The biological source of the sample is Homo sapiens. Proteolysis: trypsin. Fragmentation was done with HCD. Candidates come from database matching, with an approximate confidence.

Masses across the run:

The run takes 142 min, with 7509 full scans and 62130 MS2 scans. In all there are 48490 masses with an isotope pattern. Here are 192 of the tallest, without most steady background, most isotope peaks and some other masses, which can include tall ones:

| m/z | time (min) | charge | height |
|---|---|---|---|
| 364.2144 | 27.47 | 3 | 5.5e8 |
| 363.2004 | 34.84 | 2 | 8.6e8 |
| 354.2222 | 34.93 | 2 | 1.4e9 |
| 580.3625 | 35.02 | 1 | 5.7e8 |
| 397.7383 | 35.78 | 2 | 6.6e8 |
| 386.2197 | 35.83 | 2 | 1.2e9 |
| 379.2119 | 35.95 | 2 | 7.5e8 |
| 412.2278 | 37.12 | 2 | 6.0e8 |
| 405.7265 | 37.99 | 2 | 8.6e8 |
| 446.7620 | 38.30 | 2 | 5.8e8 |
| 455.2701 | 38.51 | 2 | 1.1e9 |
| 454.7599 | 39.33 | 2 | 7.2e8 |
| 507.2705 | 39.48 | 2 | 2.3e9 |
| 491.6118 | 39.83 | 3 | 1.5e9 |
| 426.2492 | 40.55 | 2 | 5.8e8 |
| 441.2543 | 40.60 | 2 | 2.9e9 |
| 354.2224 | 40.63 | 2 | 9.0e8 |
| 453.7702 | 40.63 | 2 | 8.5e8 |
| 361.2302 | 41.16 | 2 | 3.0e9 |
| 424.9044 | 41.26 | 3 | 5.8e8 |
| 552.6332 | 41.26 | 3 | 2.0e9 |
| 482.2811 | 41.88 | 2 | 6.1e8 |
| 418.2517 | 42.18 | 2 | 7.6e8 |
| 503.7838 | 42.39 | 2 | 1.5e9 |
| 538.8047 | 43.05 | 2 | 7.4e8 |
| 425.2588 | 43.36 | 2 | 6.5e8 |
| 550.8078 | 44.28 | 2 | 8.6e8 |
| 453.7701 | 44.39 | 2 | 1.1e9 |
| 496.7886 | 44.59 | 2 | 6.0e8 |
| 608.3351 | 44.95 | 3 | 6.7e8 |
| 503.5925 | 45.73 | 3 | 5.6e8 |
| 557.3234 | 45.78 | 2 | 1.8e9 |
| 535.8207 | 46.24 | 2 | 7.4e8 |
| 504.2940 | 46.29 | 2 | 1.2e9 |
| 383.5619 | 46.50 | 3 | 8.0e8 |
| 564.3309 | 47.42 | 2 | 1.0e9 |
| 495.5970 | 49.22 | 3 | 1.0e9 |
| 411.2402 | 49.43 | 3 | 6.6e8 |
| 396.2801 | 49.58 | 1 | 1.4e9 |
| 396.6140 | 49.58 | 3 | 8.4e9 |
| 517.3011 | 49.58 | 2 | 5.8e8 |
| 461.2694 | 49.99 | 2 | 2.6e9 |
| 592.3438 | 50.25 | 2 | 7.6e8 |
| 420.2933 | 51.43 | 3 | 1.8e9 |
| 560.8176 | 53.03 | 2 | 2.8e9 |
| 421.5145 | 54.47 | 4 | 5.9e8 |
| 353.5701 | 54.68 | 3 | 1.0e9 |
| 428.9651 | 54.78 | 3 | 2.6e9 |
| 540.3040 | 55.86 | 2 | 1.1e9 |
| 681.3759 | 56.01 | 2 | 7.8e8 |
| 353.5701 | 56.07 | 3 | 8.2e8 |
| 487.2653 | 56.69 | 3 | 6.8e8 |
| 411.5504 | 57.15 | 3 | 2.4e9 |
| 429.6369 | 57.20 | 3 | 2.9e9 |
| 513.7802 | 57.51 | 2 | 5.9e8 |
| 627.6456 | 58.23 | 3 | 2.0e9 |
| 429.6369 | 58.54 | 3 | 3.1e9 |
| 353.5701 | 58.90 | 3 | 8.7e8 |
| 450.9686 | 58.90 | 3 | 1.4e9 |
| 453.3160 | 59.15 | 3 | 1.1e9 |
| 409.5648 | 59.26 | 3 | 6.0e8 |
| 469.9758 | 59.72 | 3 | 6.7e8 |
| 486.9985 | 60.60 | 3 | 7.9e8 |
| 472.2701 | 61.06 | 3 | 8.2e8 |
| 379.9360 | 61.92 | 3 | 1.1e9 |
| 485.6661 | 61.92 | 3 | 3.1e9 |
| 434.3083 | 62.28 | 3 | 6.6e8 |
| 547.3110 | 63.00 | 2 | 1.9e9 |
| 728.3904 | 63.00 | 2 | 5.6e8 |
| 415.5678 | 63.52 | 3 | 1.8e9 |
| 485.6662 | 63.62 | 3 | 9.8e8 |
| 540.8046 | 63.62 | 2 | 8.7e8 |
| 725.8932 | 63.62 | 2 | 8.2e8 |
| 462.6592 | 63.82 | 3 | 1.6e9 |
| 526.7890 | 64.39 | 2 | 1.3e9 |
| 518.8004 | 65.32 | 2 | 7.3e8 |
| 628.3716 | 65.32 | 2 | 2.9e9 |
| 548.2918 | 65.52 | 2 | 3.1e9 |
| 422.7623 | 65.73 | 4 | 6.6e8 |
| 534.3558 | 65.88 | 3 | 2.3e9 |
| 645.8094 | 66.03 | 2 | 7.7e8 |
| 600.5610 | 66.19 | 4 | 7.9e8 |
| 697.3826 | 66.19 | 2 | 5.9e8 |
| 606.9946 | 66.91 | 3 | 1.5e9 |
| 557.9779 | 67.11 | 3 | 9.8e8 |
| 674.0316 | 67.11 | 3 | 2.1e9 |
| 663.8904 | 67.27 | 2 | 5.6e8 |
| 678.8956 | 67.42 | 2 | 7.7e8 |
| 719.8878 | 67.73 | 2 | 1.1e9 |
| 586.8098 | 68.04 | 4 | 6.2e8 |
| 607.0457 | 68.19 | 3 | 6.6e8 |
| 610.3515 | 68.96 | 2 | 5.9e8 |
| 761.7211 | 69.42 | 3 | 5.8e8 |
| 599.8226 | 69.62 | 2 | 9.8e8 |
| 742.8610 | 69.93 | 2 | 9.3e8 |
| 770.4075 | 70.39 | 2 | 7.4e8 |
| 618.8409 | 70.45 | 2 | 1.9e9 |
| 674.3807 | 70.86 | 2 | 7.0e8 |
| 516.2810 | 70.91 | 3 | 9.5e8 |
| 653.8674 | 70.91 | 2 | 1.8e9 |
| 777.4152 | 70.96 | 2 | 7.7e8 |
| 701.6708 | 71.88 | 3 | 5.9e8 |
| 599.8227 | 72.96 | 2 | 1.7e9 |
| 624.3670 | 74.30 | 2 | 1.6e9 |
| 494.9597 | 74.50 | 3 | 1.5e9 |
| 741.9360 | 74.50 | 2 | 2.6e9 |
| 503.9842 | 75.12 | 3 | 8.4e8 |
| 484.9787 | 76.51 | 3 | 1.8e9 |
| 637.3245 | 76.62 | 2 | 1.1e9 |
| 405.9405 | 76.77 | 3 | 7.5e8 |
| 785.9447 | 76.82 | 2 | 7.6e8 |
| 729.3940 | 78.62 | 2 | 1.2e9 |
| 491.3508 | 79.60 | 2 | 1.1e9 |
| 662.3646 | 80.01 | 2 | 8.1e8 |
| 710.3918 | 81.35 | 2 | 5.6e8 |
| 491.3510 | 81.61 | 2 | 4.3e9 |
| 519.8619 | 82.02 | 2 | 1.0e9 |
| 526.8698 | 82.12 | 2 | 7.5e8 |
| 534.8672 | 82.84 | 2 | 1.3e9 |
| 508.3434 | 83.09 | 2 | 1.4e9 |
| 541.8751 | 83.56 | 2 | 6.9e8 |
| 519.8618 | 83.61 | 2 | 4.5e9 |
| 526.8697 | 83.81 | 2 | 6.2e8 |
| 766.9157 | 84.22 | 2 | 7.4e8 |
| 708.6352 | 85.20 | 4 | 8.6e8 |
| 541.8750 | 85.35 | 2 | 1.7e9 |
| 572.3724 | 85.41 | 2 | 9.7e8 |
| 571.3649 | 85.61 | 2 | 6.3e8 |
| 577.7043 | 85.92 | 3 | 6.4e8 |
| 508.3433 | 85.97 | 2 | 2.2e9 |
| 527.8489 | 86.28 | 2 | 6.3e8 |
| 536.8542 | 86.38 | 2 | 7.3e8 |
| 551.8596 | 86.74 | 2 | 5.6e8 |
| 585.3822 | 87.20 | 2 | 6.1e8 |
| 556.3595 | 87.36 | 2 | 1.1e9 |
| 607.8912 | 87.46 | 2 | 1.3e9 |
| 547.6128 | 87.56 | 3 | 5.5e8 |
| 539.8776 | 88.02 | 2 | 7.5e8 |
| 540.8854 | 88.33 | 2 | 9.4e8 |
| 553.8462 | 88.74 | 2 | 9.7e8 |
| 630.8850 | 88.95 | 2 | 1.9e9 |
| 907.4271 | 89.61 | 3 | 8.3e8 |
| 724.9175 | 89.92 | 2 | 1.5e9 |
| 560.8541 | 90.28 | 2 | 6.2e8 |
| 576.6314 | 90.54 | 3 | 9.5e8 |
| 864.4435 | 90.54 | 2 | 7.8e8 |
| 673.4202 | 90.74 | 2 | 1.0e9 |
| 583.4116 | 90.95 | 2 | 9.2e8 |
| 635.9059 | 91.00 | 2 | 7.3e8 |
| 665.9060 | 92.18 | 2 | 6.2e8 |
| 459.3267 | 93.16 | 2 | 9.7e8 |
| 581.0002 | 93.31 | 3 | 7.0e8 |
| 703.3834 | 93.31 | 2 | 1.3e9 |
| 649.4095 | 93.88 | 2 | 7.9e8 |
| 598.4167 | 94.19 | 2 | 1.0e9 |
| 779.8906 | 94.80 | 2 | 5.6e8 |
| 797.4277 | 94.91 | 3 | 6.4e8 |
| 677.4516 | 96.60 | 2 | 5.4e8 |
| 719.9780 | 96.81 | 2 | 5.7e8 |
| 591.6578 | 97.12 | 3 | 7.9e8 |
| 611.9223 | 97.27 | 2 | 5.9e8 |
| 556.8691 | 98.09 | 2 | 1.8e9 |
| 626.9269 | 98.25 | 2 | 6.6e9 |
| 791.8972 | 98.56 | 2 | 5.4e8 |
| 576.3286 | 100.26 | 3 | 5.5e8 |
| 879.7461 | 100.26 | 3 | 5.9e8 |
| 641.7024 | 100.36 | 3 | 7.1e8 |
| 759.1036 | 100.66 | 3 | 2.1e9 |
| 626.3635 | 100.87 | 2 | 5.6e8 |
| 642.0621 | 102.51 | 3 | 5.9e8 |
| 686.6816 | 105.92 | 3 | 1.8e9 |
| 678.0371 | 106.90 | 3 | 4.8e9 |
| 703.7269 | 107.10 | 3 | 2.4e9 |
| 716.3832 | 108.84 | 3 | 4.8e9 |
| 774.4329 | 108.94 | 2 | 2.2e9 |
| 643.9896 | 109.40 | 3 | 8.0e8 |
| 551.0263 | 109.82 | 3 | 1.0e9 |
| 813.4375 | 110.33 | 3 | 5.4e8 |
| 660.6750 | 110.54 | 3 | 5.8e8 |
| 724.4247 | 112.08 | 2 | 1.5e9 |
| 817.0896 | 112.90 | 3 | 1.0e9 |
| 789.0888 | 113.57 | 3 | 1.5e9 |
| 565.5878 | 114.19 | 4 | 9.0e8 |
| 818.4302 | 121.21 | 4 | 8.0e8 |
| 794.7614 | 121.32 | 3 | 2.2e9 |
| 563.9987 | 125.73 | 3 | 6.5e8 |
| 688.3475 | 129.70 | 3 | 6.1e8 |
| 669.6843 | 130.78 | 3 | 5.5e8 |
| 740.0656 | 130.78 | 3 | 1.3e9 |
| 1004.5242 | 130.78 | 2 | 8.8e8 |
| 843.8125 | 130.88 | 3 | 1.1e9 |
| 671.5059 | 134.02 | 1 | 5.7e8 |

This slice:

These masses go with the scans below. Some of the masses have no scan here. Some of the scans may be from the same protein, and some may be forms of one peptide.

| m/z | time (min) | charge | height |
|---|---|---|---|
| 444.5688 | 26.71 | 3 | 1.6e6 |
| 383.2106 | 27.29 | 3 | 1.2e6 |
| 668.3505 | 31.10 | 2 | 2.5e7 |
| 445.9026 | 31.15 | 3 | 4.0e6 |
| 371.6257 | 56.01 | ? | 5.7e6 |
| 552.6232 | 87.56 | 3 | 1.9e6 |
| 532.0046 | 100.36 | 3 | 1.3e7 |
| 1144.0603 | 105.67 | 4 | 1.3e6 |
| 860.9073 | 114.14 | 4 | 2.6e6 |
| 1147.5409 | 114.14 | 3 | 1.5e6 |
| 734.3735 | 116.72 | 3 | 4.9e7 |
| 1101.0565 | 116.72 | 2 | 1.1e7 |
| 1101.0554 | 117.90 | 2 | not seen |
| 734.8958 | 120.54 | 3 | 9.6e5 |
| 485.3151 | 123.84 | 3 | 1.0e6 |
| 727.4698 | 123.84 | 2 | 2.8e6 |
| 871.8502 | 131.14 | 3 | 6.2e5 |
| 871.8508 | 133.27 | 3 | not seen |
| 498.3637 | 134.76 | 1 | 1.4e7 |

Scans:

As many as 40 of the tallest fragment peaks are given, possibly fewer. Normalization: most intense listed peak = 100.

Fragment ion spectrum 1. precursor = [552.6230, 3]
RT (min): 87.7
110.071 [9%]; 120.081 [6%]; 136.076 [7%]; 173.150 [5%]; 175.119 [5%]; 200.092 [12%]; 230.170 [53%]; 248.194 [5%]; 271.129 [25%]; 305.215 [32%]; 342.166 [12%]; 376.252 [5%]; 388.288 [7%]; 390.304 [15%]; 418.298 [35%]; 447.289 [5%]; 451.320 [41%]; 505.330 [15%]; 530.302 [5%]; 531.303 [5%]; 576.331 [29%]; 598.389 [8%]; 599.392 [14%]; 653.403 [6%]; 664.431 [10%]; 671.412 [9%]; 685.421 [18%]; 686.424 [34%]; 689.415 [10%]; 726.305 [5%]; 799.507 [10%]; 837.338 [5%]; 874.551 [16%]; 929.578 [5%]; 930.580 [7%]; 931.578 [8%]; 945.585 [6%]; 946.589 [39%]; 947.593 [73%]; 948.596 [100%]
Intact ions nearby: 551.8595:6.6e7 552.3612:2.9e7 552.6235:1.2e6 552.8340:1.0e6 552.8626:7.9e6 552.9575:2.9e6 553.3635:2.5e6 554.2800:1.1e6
Top hit: (+304.21)-AAELLQDEYSGR
How sure: 90%
Protein: Protein misato homolog 1 (MSTO1, Q9BUK6)
Peak labels:
ion	m/z
imm(Y)	136.076
y1	175.119
whole tag	305.215
b1	376.252
b2	447.289
b3	576.331
b4-H2O	671.412
b4	689.415
y6	726.305
y7-NH3	837.338

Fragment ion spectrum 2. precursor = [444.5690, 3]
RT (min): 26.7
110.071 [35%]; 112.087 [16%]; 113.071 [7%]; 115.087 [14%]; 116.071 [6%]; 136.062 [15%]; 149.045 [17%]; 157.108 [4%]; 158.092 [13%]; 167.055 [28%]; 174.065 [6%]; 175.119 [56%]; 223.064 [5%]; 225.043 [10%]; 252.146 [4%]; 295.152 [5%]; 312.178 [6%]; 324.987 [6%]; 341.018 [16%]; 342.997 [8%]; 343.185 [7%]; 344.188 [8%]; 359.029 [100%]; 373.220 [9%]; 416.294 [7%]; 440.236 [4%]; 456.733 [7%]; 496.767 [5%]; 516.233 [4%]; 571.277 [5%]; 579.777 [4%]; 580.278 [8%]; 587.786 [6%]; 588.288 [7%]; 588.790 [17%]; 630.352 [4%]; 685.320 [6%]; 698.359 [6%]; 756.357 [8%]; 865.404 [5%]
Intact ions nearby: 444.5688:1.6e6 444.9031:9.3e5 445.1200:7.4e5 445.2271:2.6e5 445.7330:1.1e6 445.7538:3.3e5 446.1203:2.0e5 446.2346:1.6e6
Top hit: (+304.21)-DRANMQHR
How sure: 99%
Protein: Heterogeneous nuclear ribonucleoprotein F (HNRNPF, P52597)
Peak labels:
ion	m/z
imm(H)	110.071
imm(R-NH3)	112.087
y1-H2O	157.108
y1-NH3	158.092
y1	175.119
y2-NH3	295.152
y2	312.178
y3	440.236
y7^2+	456.733
y4	571.277
b3-NH3	630.352
y5	685.320
y6	756.357

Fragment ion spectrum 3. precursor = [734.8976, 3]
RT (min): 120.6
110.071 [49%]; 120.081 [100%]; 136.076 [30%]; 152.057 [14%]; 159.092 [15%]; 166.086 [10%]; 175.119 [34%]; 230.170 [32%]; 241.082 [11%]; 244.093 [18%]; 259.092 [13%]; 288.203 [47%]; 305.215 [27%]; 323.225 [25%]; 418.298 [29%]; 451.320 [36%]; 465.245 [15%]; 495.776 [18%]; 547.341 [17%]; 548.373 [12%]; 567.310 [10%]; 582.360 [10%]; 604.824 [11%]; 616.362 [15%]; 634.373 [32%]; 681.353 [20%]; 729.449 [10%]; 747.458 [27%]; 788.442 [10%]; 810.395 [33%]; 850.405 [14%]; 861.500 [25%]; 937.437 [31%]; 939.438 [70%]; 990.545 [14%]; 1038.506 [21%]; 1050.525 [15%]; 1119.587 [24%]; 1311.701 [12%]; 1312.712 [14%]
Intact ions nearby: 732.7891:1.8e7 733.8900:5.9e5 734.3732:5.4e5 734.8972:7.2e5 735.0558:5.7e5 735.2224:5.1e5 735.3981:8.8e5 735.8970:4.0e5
Top hit: unassigned

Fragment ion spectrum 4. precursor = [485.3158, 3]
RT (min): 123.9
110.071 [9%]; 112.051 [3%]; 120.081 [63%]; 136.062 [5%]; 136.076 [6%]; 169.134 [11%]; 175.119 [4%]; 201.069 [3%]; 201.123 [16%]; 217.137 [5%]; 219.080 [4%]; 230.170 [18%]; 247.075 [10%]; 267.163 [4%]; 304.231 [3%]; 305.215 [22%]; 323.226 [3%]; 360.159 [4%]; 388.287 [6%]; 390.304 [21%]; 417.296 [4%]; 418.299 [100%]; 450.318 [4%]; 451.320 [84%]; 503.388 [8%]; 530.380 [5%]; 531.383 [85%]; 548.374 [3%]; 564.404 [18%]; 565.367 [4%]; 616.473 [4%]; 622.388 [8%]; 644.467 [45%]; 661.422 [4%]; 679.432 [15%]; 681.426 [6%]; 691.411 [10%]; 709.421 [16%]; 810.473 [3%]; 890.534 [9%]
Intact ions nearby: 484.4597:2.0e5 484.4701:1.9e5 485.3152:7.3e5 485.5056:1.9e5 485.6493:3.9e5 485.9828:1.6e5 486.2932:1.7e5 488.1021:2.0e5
Top hit: (+304.21)-LILMDLK(+304.21)
How sure: 99%
Protein: Protein misato homolog 1 (MSTO1, Q9BUK6)
Peak labels:
ion	m/z
int(MD-CO)	219.080
int(MD)	247.075
whole tag	305.215
int(LMD)	360.159
a1	390.304
b1	418.299
y1	451.320
a2	503.388
b2	531.383
y2	564.404
a3	616.473
b3	644.467
y3-H2O	661.422
y3	679.432
y4	810.473
b5	890.534

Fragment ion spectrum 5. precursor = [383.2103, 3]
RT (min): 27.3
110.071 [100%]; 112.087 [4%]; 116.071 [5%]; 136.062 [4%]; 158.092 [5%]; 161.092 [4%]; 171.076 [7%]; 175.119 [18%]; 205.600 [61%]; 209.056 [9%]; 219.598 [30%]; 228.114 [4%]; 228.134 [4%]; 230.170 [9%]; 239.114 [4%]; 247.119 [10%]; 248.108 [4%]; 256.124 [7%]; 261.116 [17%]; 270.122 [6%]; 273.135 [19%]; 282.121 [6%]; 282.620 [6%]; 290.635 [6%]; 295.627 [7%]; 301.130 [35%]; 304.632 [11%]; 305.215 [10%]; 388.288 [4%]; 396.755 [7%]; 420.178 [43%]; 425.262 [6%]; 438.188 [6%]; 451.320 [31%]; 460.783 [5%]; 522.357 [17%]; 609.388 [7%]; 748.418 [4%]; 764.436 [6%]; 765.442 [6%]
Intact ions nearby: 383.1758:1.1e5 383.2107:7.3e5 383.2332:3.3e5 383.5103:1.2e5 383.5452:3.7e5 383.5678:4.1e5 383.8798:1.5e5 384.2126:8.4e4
Top hit: HYHTSAK(+304.21)
How sure: 95%
Protein: Ras-related protein Rab-21 (RAB21, Q9UL25)
Peak labels:
ion	m/z
imm(H)	110.071
b3^2+	219.598
int(HT)	239.114
b4-H2O^2+	261.116
b4^2+	270.122
a2	273.135
b2	301.130
b5-H2O^2+	304.632
whole tag	305.215
b3-H2O	420.178
b3	438.188
y1	451.320
y2	522.357
y3	609.388

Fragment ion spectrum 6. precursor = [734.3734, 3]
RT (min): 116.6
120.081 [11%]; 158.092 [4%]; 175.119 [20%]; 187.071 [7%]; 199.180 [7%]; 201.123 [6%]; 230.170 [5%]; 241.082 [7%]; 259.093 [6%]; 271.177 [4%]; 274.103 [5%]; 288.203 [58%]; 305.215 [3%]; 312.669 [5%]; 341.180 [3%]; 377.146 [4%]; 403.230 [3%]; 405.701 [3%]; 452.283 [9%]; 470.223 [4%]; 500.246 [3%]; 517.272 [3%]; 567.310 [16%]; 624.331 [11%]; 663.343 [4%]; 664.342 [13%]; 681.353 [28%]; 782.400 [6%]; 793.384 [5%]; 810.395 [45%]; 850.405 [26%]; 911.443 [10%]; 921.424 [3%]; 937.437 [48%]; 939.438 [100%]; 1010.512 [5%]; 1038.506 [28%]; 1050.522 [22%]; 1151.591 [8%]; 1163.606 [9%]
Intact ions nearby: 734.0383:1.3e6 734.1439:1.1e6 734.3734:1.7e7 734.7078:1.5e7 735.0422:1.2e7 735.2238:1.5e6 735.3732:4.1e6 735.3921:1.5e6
Top hit: (+304.21)-FDGGEEVLISGEFNDLR
How sure: 99%
Protein: 2,4-dienoyl-CoA reductase [(3E)-enoyl-CoA-producing], mitochondrial (DECR1, Q16698)
Peak labels:
ion	m/z
imm(F)	120.081
y1-NH3	158.092
y1	175.119
int(GE)	187.071
int(IS)	201.123
int(EE-H2O)	241.082
int(EE)	259.093
y2-NH3	271.177
int(SGE)	274.103
y2	288.203
whole tag	305.215
int(FND)	377.146
y3	403.230
b1	452.283
y4-NH3	500.246
y4	517.272
b2	567.310
b3	624.331
b4-H2O	663.343
y5	664.342
b4	681.353
a5	782.400
y6	793.384
b5	810.395
y7	850.405
a6	911.443
b6-H2O	921.424
y8	937.437
b6	939.438
a7	1010.512
b7	1038.506
y9	1050.522
b8	1151.591
y10	1163.606

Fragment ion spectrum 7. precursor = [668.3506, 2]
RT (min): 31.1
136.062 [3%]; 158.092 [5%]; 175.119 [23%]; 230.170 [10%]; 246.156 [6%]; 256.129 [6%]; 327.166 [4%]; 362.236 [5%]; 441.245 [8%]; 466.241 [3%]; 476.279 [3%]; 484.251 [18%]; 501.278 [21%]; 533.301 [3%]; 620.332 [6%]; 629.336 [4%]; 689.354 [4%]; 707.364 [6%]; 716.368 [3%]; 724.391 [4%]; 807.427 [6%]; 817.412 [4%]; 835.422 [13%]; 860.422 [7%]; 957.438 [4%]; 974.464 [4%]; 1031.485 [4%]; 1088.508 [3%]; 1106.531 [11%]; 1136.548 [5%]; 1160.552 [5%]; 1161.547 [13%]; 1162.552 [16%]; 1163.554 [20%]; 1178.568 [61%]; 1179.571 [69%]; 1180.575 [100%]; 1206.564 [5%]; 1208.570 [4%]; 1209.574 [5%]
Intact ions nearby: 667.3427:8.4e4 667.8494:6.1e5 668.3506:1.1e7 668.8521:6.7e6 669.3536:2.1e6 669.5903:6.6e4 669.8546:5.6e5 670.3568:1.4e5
Top hit: (+304.21)-GNGSSQPGTAR
How sure: 99%
Protein: Ras-related protein Rab-21 (RAB21, Q9UL25)
Peak labels:
ion	m/z
y1-NH3	158.092
y1	175.119
y2	246.156
int(PGT)	256.129
int(PGTA)	327.166
b1	362.236
b2	476.279
y5-NH3	484.251
y5	501.278
b3	533.301
b4	620.332
y6	629.336
b5-H2O	689.354
b5	707.364
y7	716.368
a6	807.427
b6-H2O	817.412
b6	835.422
y9	860.422
y10-NH3	957.438
y10	974.464

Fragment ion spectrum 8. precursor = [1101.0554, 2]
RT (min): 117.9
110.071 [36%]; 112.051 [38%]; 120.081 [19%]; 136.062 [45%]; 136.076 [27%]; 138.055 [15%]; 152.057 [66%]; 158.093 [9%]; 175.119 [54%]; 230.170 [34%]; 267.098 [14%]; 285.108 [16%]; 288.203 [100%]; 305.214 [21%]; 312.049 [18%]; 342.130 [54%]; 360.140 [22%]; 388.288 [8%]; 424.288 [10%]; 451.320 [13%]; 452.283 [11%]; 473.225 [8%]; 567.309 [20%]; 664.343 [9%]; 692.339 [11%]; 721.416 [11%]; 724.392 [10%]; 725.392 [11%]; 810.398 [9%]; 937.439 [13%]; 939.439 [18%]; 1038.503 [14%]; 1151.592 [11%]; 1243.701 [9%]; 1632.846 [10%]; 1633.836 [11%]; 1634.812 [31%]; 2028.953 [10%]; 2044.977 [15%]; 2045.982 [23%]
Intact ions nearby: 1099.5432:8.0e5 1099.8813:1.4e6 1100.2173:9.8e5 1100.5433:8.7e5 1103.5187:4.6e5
The same neutral mass as scan 6, at another charge. Recurring here: scan 6's b5, b6, b7, b8, y1, y2, y5 and y8.
Top hit: (+304.21)-FDGGEEVLISGEFNDLR
How sure: 99%
Protein: 2,4-dienoyl-CoA reductase [(3E)-enoyl-CoA-producing], mitochondrial (DECR1, Q16698)
Peak labels:
ion	m/z
imm(F)	120.081
y1-NH3	158.093
y1	175.119
y2	288.203
whole tag	305.214
a1	424.288
b1	452.283
b2	567.309
y5	664.343
b5	810.398
y8	937.439
b6	939.439
b7	1038.503
b8	1151.592
y15	1634.812

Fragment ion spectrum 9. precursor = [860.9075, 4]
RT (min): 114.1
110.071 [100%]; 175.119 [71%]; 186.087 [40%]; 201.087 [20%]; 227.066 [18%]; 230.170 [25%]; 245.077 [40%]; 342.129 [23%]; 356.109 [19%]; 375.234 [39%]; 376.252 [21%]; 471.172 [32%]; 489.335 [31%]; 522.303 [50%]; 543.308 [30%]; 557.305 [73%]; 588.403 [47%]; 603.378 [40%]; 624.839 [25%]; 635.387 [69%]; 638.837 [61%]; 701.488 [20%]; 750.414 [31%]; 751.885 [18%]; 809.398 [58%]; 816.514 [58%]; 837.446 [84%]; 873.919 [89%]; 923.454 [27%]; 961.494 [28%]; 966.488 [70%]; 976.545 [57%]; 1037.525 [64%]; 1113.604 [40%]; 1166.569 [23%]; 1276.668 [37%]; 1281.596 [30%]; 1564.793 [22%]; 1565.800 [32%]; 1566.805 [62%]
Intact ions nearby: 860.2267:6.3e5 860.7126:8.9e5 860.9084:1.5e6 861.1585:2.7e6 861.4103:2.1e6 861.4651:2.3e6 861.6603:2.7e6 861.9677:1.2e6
Top hit: (+304.21)-ALVLDC(+57.02)HYPEDEVGQEDEAESDIFSIR
How sure: 99%
Protein: Complement component 1 Q subcomponent-binding protein, mitochondrial (C1QBP, Q07021)
Peak labels:
ion	m/z
imm(H)	110.071
y1	175.119
int(GQ)	186.087
int(EA)	201.087
int(ED-H2O)	227.066
int(ED)	245.077
int(PED)	342.129
y3	375.234
b1	376.252
int(PEDE)	471.172
b2	489.335
y4	522.303
b7^2+	557.305
b3	588.403
y5	635.387
b8^2+	638.837
b4	701.488
y6	750.414
b10^2+	751.885
b11^2+	809.398
b5	816.514
y7	837.446
b12^2+	873.919
b13^2+	923.454
y8	966.488
b6	976.545
y9	1037.525
b7	1113.604
y10	1166.569
b8	1276.668
y11	1281.596

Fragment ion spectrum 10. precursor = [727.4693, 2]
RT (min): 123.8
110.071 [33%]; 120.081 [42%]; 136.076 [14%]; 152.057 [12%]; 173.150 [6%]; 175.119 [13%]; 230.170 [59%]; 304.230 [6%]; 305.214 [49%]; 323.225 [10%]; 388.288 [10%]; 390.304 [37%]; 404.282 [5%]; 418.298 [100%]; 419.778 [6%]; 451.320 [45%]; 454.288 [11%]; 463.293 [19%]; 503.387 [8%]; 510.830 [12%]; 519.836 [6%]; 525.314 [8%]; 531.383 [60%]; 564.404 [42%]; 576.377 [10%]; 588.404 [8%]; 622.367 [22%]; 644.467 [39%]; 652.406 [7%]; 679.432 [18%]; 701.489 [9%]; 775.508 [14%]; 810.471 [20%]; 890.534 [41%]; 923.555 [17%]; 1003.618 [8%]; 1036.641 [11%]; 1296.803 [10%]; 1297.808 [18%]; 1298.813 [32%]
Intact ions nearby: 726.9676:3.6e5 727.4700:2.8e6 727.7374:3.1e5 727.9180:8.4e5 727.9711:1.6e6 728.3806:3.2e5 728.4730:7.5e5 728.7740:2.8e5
The same neutral mass as scan 4, at another charge and at about the same time. Shared peaks include scan 4's b1, b2, b3, b5, y1, y2, y3 and y4.
Top hit: (+304.21)-LILMDLK(+304.21)
How sure: 99%
Protein: Protein misato homolog 1 (MSTO1, Q9BUK6)
Peak labels:
ion	m/z
whole tag	305.214
a1	390.304
b1	418.298
y1	451.320
a2	503.387
b2	531.383
y2	564.404
b3	644.467
y3	679.432
b4	775.508
y4	810.471
b5	890.534
y5	923.555
b6	1003.618
y6	1036.641

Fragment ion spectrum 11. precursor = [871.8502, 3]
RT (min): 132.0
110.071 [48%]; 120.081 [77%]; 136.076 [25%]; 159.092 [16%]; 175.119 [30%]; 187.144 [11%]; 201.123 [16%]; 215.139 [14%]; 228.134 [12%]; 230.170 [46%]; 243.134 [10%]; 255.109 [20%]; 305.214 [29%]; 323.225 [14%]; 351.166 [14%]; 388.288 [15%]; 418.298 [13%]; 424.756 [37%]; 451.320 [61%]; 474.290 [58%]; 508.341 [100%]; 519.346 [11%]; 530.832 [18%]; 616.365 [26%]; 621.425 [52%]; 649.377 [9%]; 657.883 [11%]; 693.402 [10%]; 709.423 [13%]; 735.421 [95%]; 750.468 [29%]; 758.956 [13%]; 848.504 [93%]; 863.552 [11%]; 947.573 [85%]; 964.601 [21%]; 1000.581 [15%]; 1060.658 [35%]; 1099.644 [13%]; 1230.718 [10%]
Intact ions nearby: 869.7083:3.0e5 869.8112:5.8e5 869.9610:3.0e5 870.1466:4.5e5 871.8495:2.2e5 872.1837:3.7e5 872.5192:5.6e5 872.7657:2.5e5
Top hit: (+304.21)-TITDIVLNGTAFVTLEIGK(+304.21)
How sure: 98%
Protein: 2,4-dienoyl-CoA reductase [(3E)-enoyl-CoA-producing], mitochondrial (DECR1, Q16698)
Peak labels:
ion	m/z
imm(F)	120.081
int(IT-CO)	187.144
int(VT)	201.123
int(IT)	215.139
int(LN)	228.134
int(LE)	243.134
whole tag	305.214
y1	451.320
y6-NH3^2+	474.290
y2	508.341
b2	519.346
y3	621.425
b4	735.421
y4	750.468
b5	848.504
y5	863.552
b6	947.573
y6	964.601
b7	1060.658

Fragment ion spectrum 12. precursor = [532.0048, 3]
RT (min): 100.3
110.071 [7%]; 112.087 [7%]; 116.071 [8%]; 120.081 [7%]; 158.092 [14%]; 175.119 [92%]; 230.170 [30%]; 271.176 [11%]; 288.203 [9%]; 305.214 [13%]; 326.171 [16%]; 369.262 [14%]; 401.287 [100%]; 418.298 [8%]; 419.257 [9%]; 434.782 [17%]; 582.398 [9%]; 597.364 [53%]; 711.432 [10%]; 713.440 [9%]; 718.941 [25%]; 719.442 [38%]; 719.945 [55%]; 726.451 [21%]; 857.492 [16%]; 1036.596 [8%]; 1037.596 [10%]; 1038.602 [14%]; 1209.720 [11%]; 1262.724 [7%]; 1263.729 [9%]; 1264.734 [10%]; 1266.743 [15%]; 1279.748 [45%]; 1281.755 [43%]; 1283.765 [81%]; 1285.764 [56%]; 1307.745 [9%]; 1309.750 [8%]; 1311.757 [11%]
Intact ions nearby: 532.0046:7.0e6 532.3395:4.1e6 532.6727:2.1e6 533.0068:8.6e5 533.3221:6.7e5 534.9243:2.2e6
Top hit: (+304.21)-K(+304.21)MPLDILR
How sure: 99%
Protein: Ras-related protein Rab-12 (RAB12, Q6IQ22)
Peak labels:
ion	m/z
imm(R-NH3)	112.087
y1-NH3	158.092
y1	175.119
y2-NH3	271.176
y2	288.203
whole tag	305.214
int(PLD)	326.171
b1^2+	369.262
y3	401.287
b2^2+	434.782
b5^2+	597.364
y6	726.451
y7	857.492

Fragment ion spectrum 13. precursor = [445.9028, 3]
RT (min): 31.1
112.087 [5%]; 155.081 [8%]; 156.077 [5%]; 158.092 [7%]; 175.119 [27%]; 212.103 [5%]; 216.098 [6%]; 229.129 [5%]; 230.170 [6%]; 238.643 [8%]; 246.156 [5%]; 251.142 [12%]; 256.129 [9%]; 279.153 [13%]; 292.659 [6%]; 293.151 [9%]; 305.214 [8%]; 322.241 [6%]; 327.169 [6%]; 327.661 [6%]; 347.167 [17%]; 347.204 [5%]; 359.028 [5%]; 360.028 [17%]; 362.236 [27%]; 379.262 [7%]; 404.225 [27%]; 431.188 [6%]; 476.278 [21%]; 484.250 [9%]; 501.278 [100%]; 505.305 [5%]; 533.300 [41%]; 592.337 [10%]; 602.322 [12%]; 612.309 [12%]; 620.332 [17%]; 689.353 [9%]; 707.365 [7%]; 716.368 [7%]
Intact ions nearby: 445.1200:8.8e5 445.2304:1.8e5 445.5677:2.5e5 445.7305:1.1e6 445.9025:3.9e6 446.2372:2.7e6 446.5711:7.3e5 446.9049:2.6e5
The same neutral mass as scan 7, in a different charge state and at about the same time. Recurring here: scan 7's b2, b3, b4, b5, y1, y2, y5 and y7.
Top hit: (+304.21)-GNGSSQPGTAR
How sure: 99%
Protein: Ras-related protein Rab-21 (RAB21, Q9UL25)
Peak labels:
ion	m/z
imm(R-NH3)	112.087
int(PG)	155.081
y1-NH3	158.092
y1	175.119
int(SQ)	216.098
y2-NH3	229.129
y2	246.156
y5^2+	251.142
int(PGT)	256.129
whole tag	305.214
int(PGTA)	327.169
y3	347.204
b1	362.236
y4	404.225
b2	476.278
y5-NH3	484.250
y5	501.278
a3	505.305
b3	533.300
a4	592.337
b4-H2O	602.322
y6-NH3	612.309
b4	620.332
b5-H2O	689.353
b5	707.365
y7	716.368

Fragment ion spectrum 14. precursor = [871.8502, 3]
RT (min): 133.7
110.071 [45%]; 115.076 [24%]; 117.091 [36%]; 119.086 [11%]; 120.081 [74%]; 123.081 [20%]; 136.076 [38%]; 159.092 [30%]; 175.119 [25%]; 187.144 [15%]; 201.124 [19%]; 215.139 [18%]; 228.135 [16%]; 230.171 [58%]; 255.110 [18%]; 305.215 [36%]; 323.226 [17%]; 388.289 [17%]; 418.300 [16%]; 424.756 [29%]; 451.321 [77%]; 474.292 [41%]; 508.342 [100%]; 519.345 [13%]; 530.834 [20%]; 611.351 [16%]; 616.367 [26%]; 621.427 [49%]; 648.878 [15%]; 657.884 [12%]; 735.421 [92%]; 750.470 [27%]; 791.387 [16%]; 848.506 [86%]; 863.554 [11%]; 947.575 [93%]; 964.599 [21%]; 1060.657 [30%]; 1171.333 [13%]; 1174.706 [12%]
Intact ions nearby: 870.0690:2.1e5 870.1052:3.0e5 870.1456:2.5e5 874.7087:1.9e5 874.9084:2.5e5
Same precursor as scan 11, but 2 min later. The peaks in common include that scan's b6, b7, y1, y2, y3, y4, y5 and y6.
Top hit: (+304.21)-TITDIVLNGTAFVTLEIGK(+304.21)
How sure: 98%
Protein: 2,4-dienoyl-CoA reductase [(3E)-enoyl-CoA-producing], mitochondrial (DECR1, Q16698)
Peak labels:
ion	m/z
imm(F)	120.081
int(IT-CO)	187.144
int(VT)	201.124
int(IT)	215.139
int(LN)	228.135
whole tag	305.215
y1	451.321
y6-NH3^2+	474.292
y2	508.342
b2	519.345
y3	621.427
b4	735.421
y4	750.470
b5	848.506
y5	863.554
b6	947.575
y6	964.599
b7	1060.657
b8	1174.706

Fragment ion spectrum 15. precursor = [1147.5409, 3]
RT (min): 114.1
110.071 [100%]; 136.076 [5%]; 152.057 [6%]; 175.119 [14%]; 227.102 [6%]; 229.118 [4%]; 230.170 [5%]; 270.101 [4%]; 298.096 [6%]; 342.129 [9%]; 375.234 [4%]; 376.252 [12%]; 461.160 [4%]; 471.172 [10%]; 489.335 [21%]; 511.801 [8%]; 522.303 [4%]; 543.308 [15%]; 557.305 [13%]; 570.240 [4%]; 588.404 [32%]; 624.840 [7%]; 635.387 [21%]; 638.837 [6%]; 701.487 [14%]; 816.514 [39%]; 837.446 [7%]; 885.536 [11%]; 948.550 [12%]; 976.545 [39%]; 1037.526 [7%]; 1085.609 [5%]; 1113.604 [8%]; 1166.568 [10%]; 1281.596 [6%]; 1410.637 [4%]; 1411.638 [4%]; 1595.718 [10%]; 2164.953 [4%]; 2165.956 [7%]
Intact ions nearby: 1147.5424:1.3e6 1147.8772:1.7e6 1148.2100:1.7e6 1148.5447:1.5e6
The same neutral mass as scan 9, at another charge and at about the same time. The peaks in common include scan 9's y1, y3, y4, y5, y7, y9, y10 and y11.
Top hit: (+304.21)-ALVLDC(+57.02)HYPEDEVGQEDEAESDIFSIR
How sure: 99%
Protein: Complement component 1 Q subcomponent-binding protein, mitochondrial (C1QBP, Q07021)
Peak labels:
ion	m/z
imm(H)	110.071
imm(Y)	136.076
y1	175.119
int(PE)	227.102
int(LD)	229.118
int(C(+57.02)H-CO)	270.101
int(C(+57.02)H)	298.096
int(PED)	342.129
y3	375.234
b1	376.252
int(C(+57.02)HY)	461.160
int(PEDE)	471.172
b2	489.335
y4	522.303
b7^2+	557.305
int(PEDEV)	570.240
b3	588.404
y5	635.387
b8^2+	638.837
b4	701.487
b5	816.514
y7	837.446
a6	948.550
b6	976.545
y9	1037.526
a7	1085.609
b7	1113.604
y10	1166.568
y11	1281.596
y12	1410.637
y12 13C	1411.638
y14	1595.718
y19	2164.953
y19 13C	2165.956

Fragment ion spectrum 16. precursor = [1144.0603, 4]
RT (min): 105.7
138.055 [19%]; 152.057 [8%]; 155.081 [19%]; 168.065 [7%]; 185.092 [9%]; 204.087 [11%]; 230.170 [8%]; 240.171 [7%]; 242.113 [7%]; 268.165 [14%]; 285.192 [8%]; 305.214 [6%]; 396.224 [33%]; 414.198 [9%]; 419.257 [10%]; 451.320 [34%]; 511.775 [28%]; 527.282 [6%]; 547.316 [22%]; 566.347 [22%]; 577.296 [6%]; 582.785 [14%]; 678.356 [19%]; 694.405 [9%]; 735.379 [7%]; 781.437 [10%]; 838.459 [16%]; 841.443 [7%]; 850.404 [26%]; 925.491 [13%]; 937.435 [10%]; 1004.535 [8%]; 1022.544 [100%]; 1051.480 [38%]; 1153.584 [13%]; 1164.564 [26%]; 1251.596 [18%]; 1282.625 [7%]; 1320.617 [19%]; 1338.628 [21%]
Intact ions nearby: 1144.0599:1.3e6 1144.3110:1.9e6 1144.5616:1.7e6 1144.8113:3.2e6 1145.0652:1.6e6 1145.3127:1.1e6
Top hit: (+304.21)-NQMGDSNISSPGLQPSTQLSNLGSTETLEEMPSGSQDK(+304.21)
How sure: 99%
Protein: mRNA-decapping enzyme 1A (DCP1A, Q9NPI6)
Peak labels:
ion	m/z
int(PG)	155.081
int(SP)	185.092
int(SPG)	242.113
int(PGL)	268.165
whole tag	305.214
int(PGLQ)	396.224
int(QPST)	414.198
b1	419.257
y1	451.320
y7^2+	511.775
int(PSTQL)	527.282
b2	547.316
y2	566.347
y8^2+	577.296
b3	678.356
y3	694.405
b4	735.379
y4	781.437
y5	838.459
b5	850.404
y6	925.491
b6	937.435
y7-H2O	1004.535
y7	1022.544
b7	1051.480
y8	1153.584
b8	1164.564
b9	1251.596
y9	1282.625
b10-H2O	1320.617
b10	1338.628

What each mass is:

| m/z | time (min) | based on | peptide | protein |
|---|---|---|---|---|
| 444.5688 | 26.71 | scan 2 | (+304.21)-DRANMQHR | HNRNPF |
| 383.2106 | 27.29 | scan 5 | HYHTSAK(+304.21) | RAB21 |
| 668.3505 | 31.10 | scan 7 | (+304.21)-GNGSSQPGTAR | RAB21 |
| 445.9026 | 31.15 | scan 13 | (+304.21)-GNGSSQPGTAR | RAB21 |
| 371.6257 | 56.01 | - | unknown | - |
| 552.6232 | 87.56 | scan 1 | (+304.21)-AAELLQDEYSGR | MSTO1 |
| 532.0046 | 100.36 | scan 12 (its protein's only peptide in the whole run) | (+304.21)-K(+304.21)MPLDILR | RAB12 (rests on one peptide) |
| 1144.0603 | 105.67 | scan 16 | (+304.21)-NQMGDSNISSPGLQPSTQLSNLGSTETLEEMPSGSQDK(+304.21) | DCP1A |
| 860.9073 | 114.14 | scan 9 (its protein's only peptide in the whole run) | (+304.21)-ALVLDC(+57.02)HYPEDEVGQEDEAESDIFSIR | C1QBP (rests on one peptide) |
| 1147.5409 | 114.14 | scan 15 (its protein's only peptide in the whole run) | (+304.21)-ALVLDC(+57.02)HYPEDEVGQEDEAESDIFSIR | C1QBP (rests on one peptide) |
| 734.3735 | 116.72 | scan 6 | (+304.21)-FDGGEEVLISGEFNDLR | DECR1 |
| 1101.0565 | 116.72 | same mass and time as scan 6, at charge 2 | (+304.21)-FDGGEEVLISGEFNDLR | DECR1 |
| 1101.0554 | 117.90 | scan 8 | (+304.21)-FDGGEEVLISGEFNDLR | DECR1 |
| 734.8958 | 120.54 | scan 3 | unknown | - |
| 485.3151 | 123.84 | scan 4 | (+304.21)-LILMDLK(+304.21) | MSTO1 |
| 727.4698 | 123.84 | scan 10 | (+304.21)-LILMDLK(+304.21) | MSTO1 |
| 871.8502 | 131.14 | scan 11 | (+304.21)-TITDIVLNGTAFVTLEIGK(+304.21) | DECR1 |
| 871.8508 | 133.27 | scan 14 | (+304.21)-TITDIVLNGTAFVTLEIGK(+304.21) | DECR1 |
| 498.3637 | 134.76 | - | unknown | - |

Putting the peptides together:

- Scans 1, 4 and 10: 2 peptides of Protein misato homolog 1 (MSTO1, Q9BUK6). These scans cover residues 67-73 and 245-256 of its 570 residues.
- Scans 5, 7 and 13: 2 peptides of Ras-related protein Rab-21 (RAB21, Q9UL25). These scans cover residues 158-164 and 192-202 of its 225 residues.
- Scans 6, 8, 11 and 14: 2 peptides of 2,4-dienoyl-CoA reductase [(3E)-enoyl-CoA-producing], mitochondrial (DECR1, Q16698). These scans cover residues 163-181 and 299-315 of its 335 residues.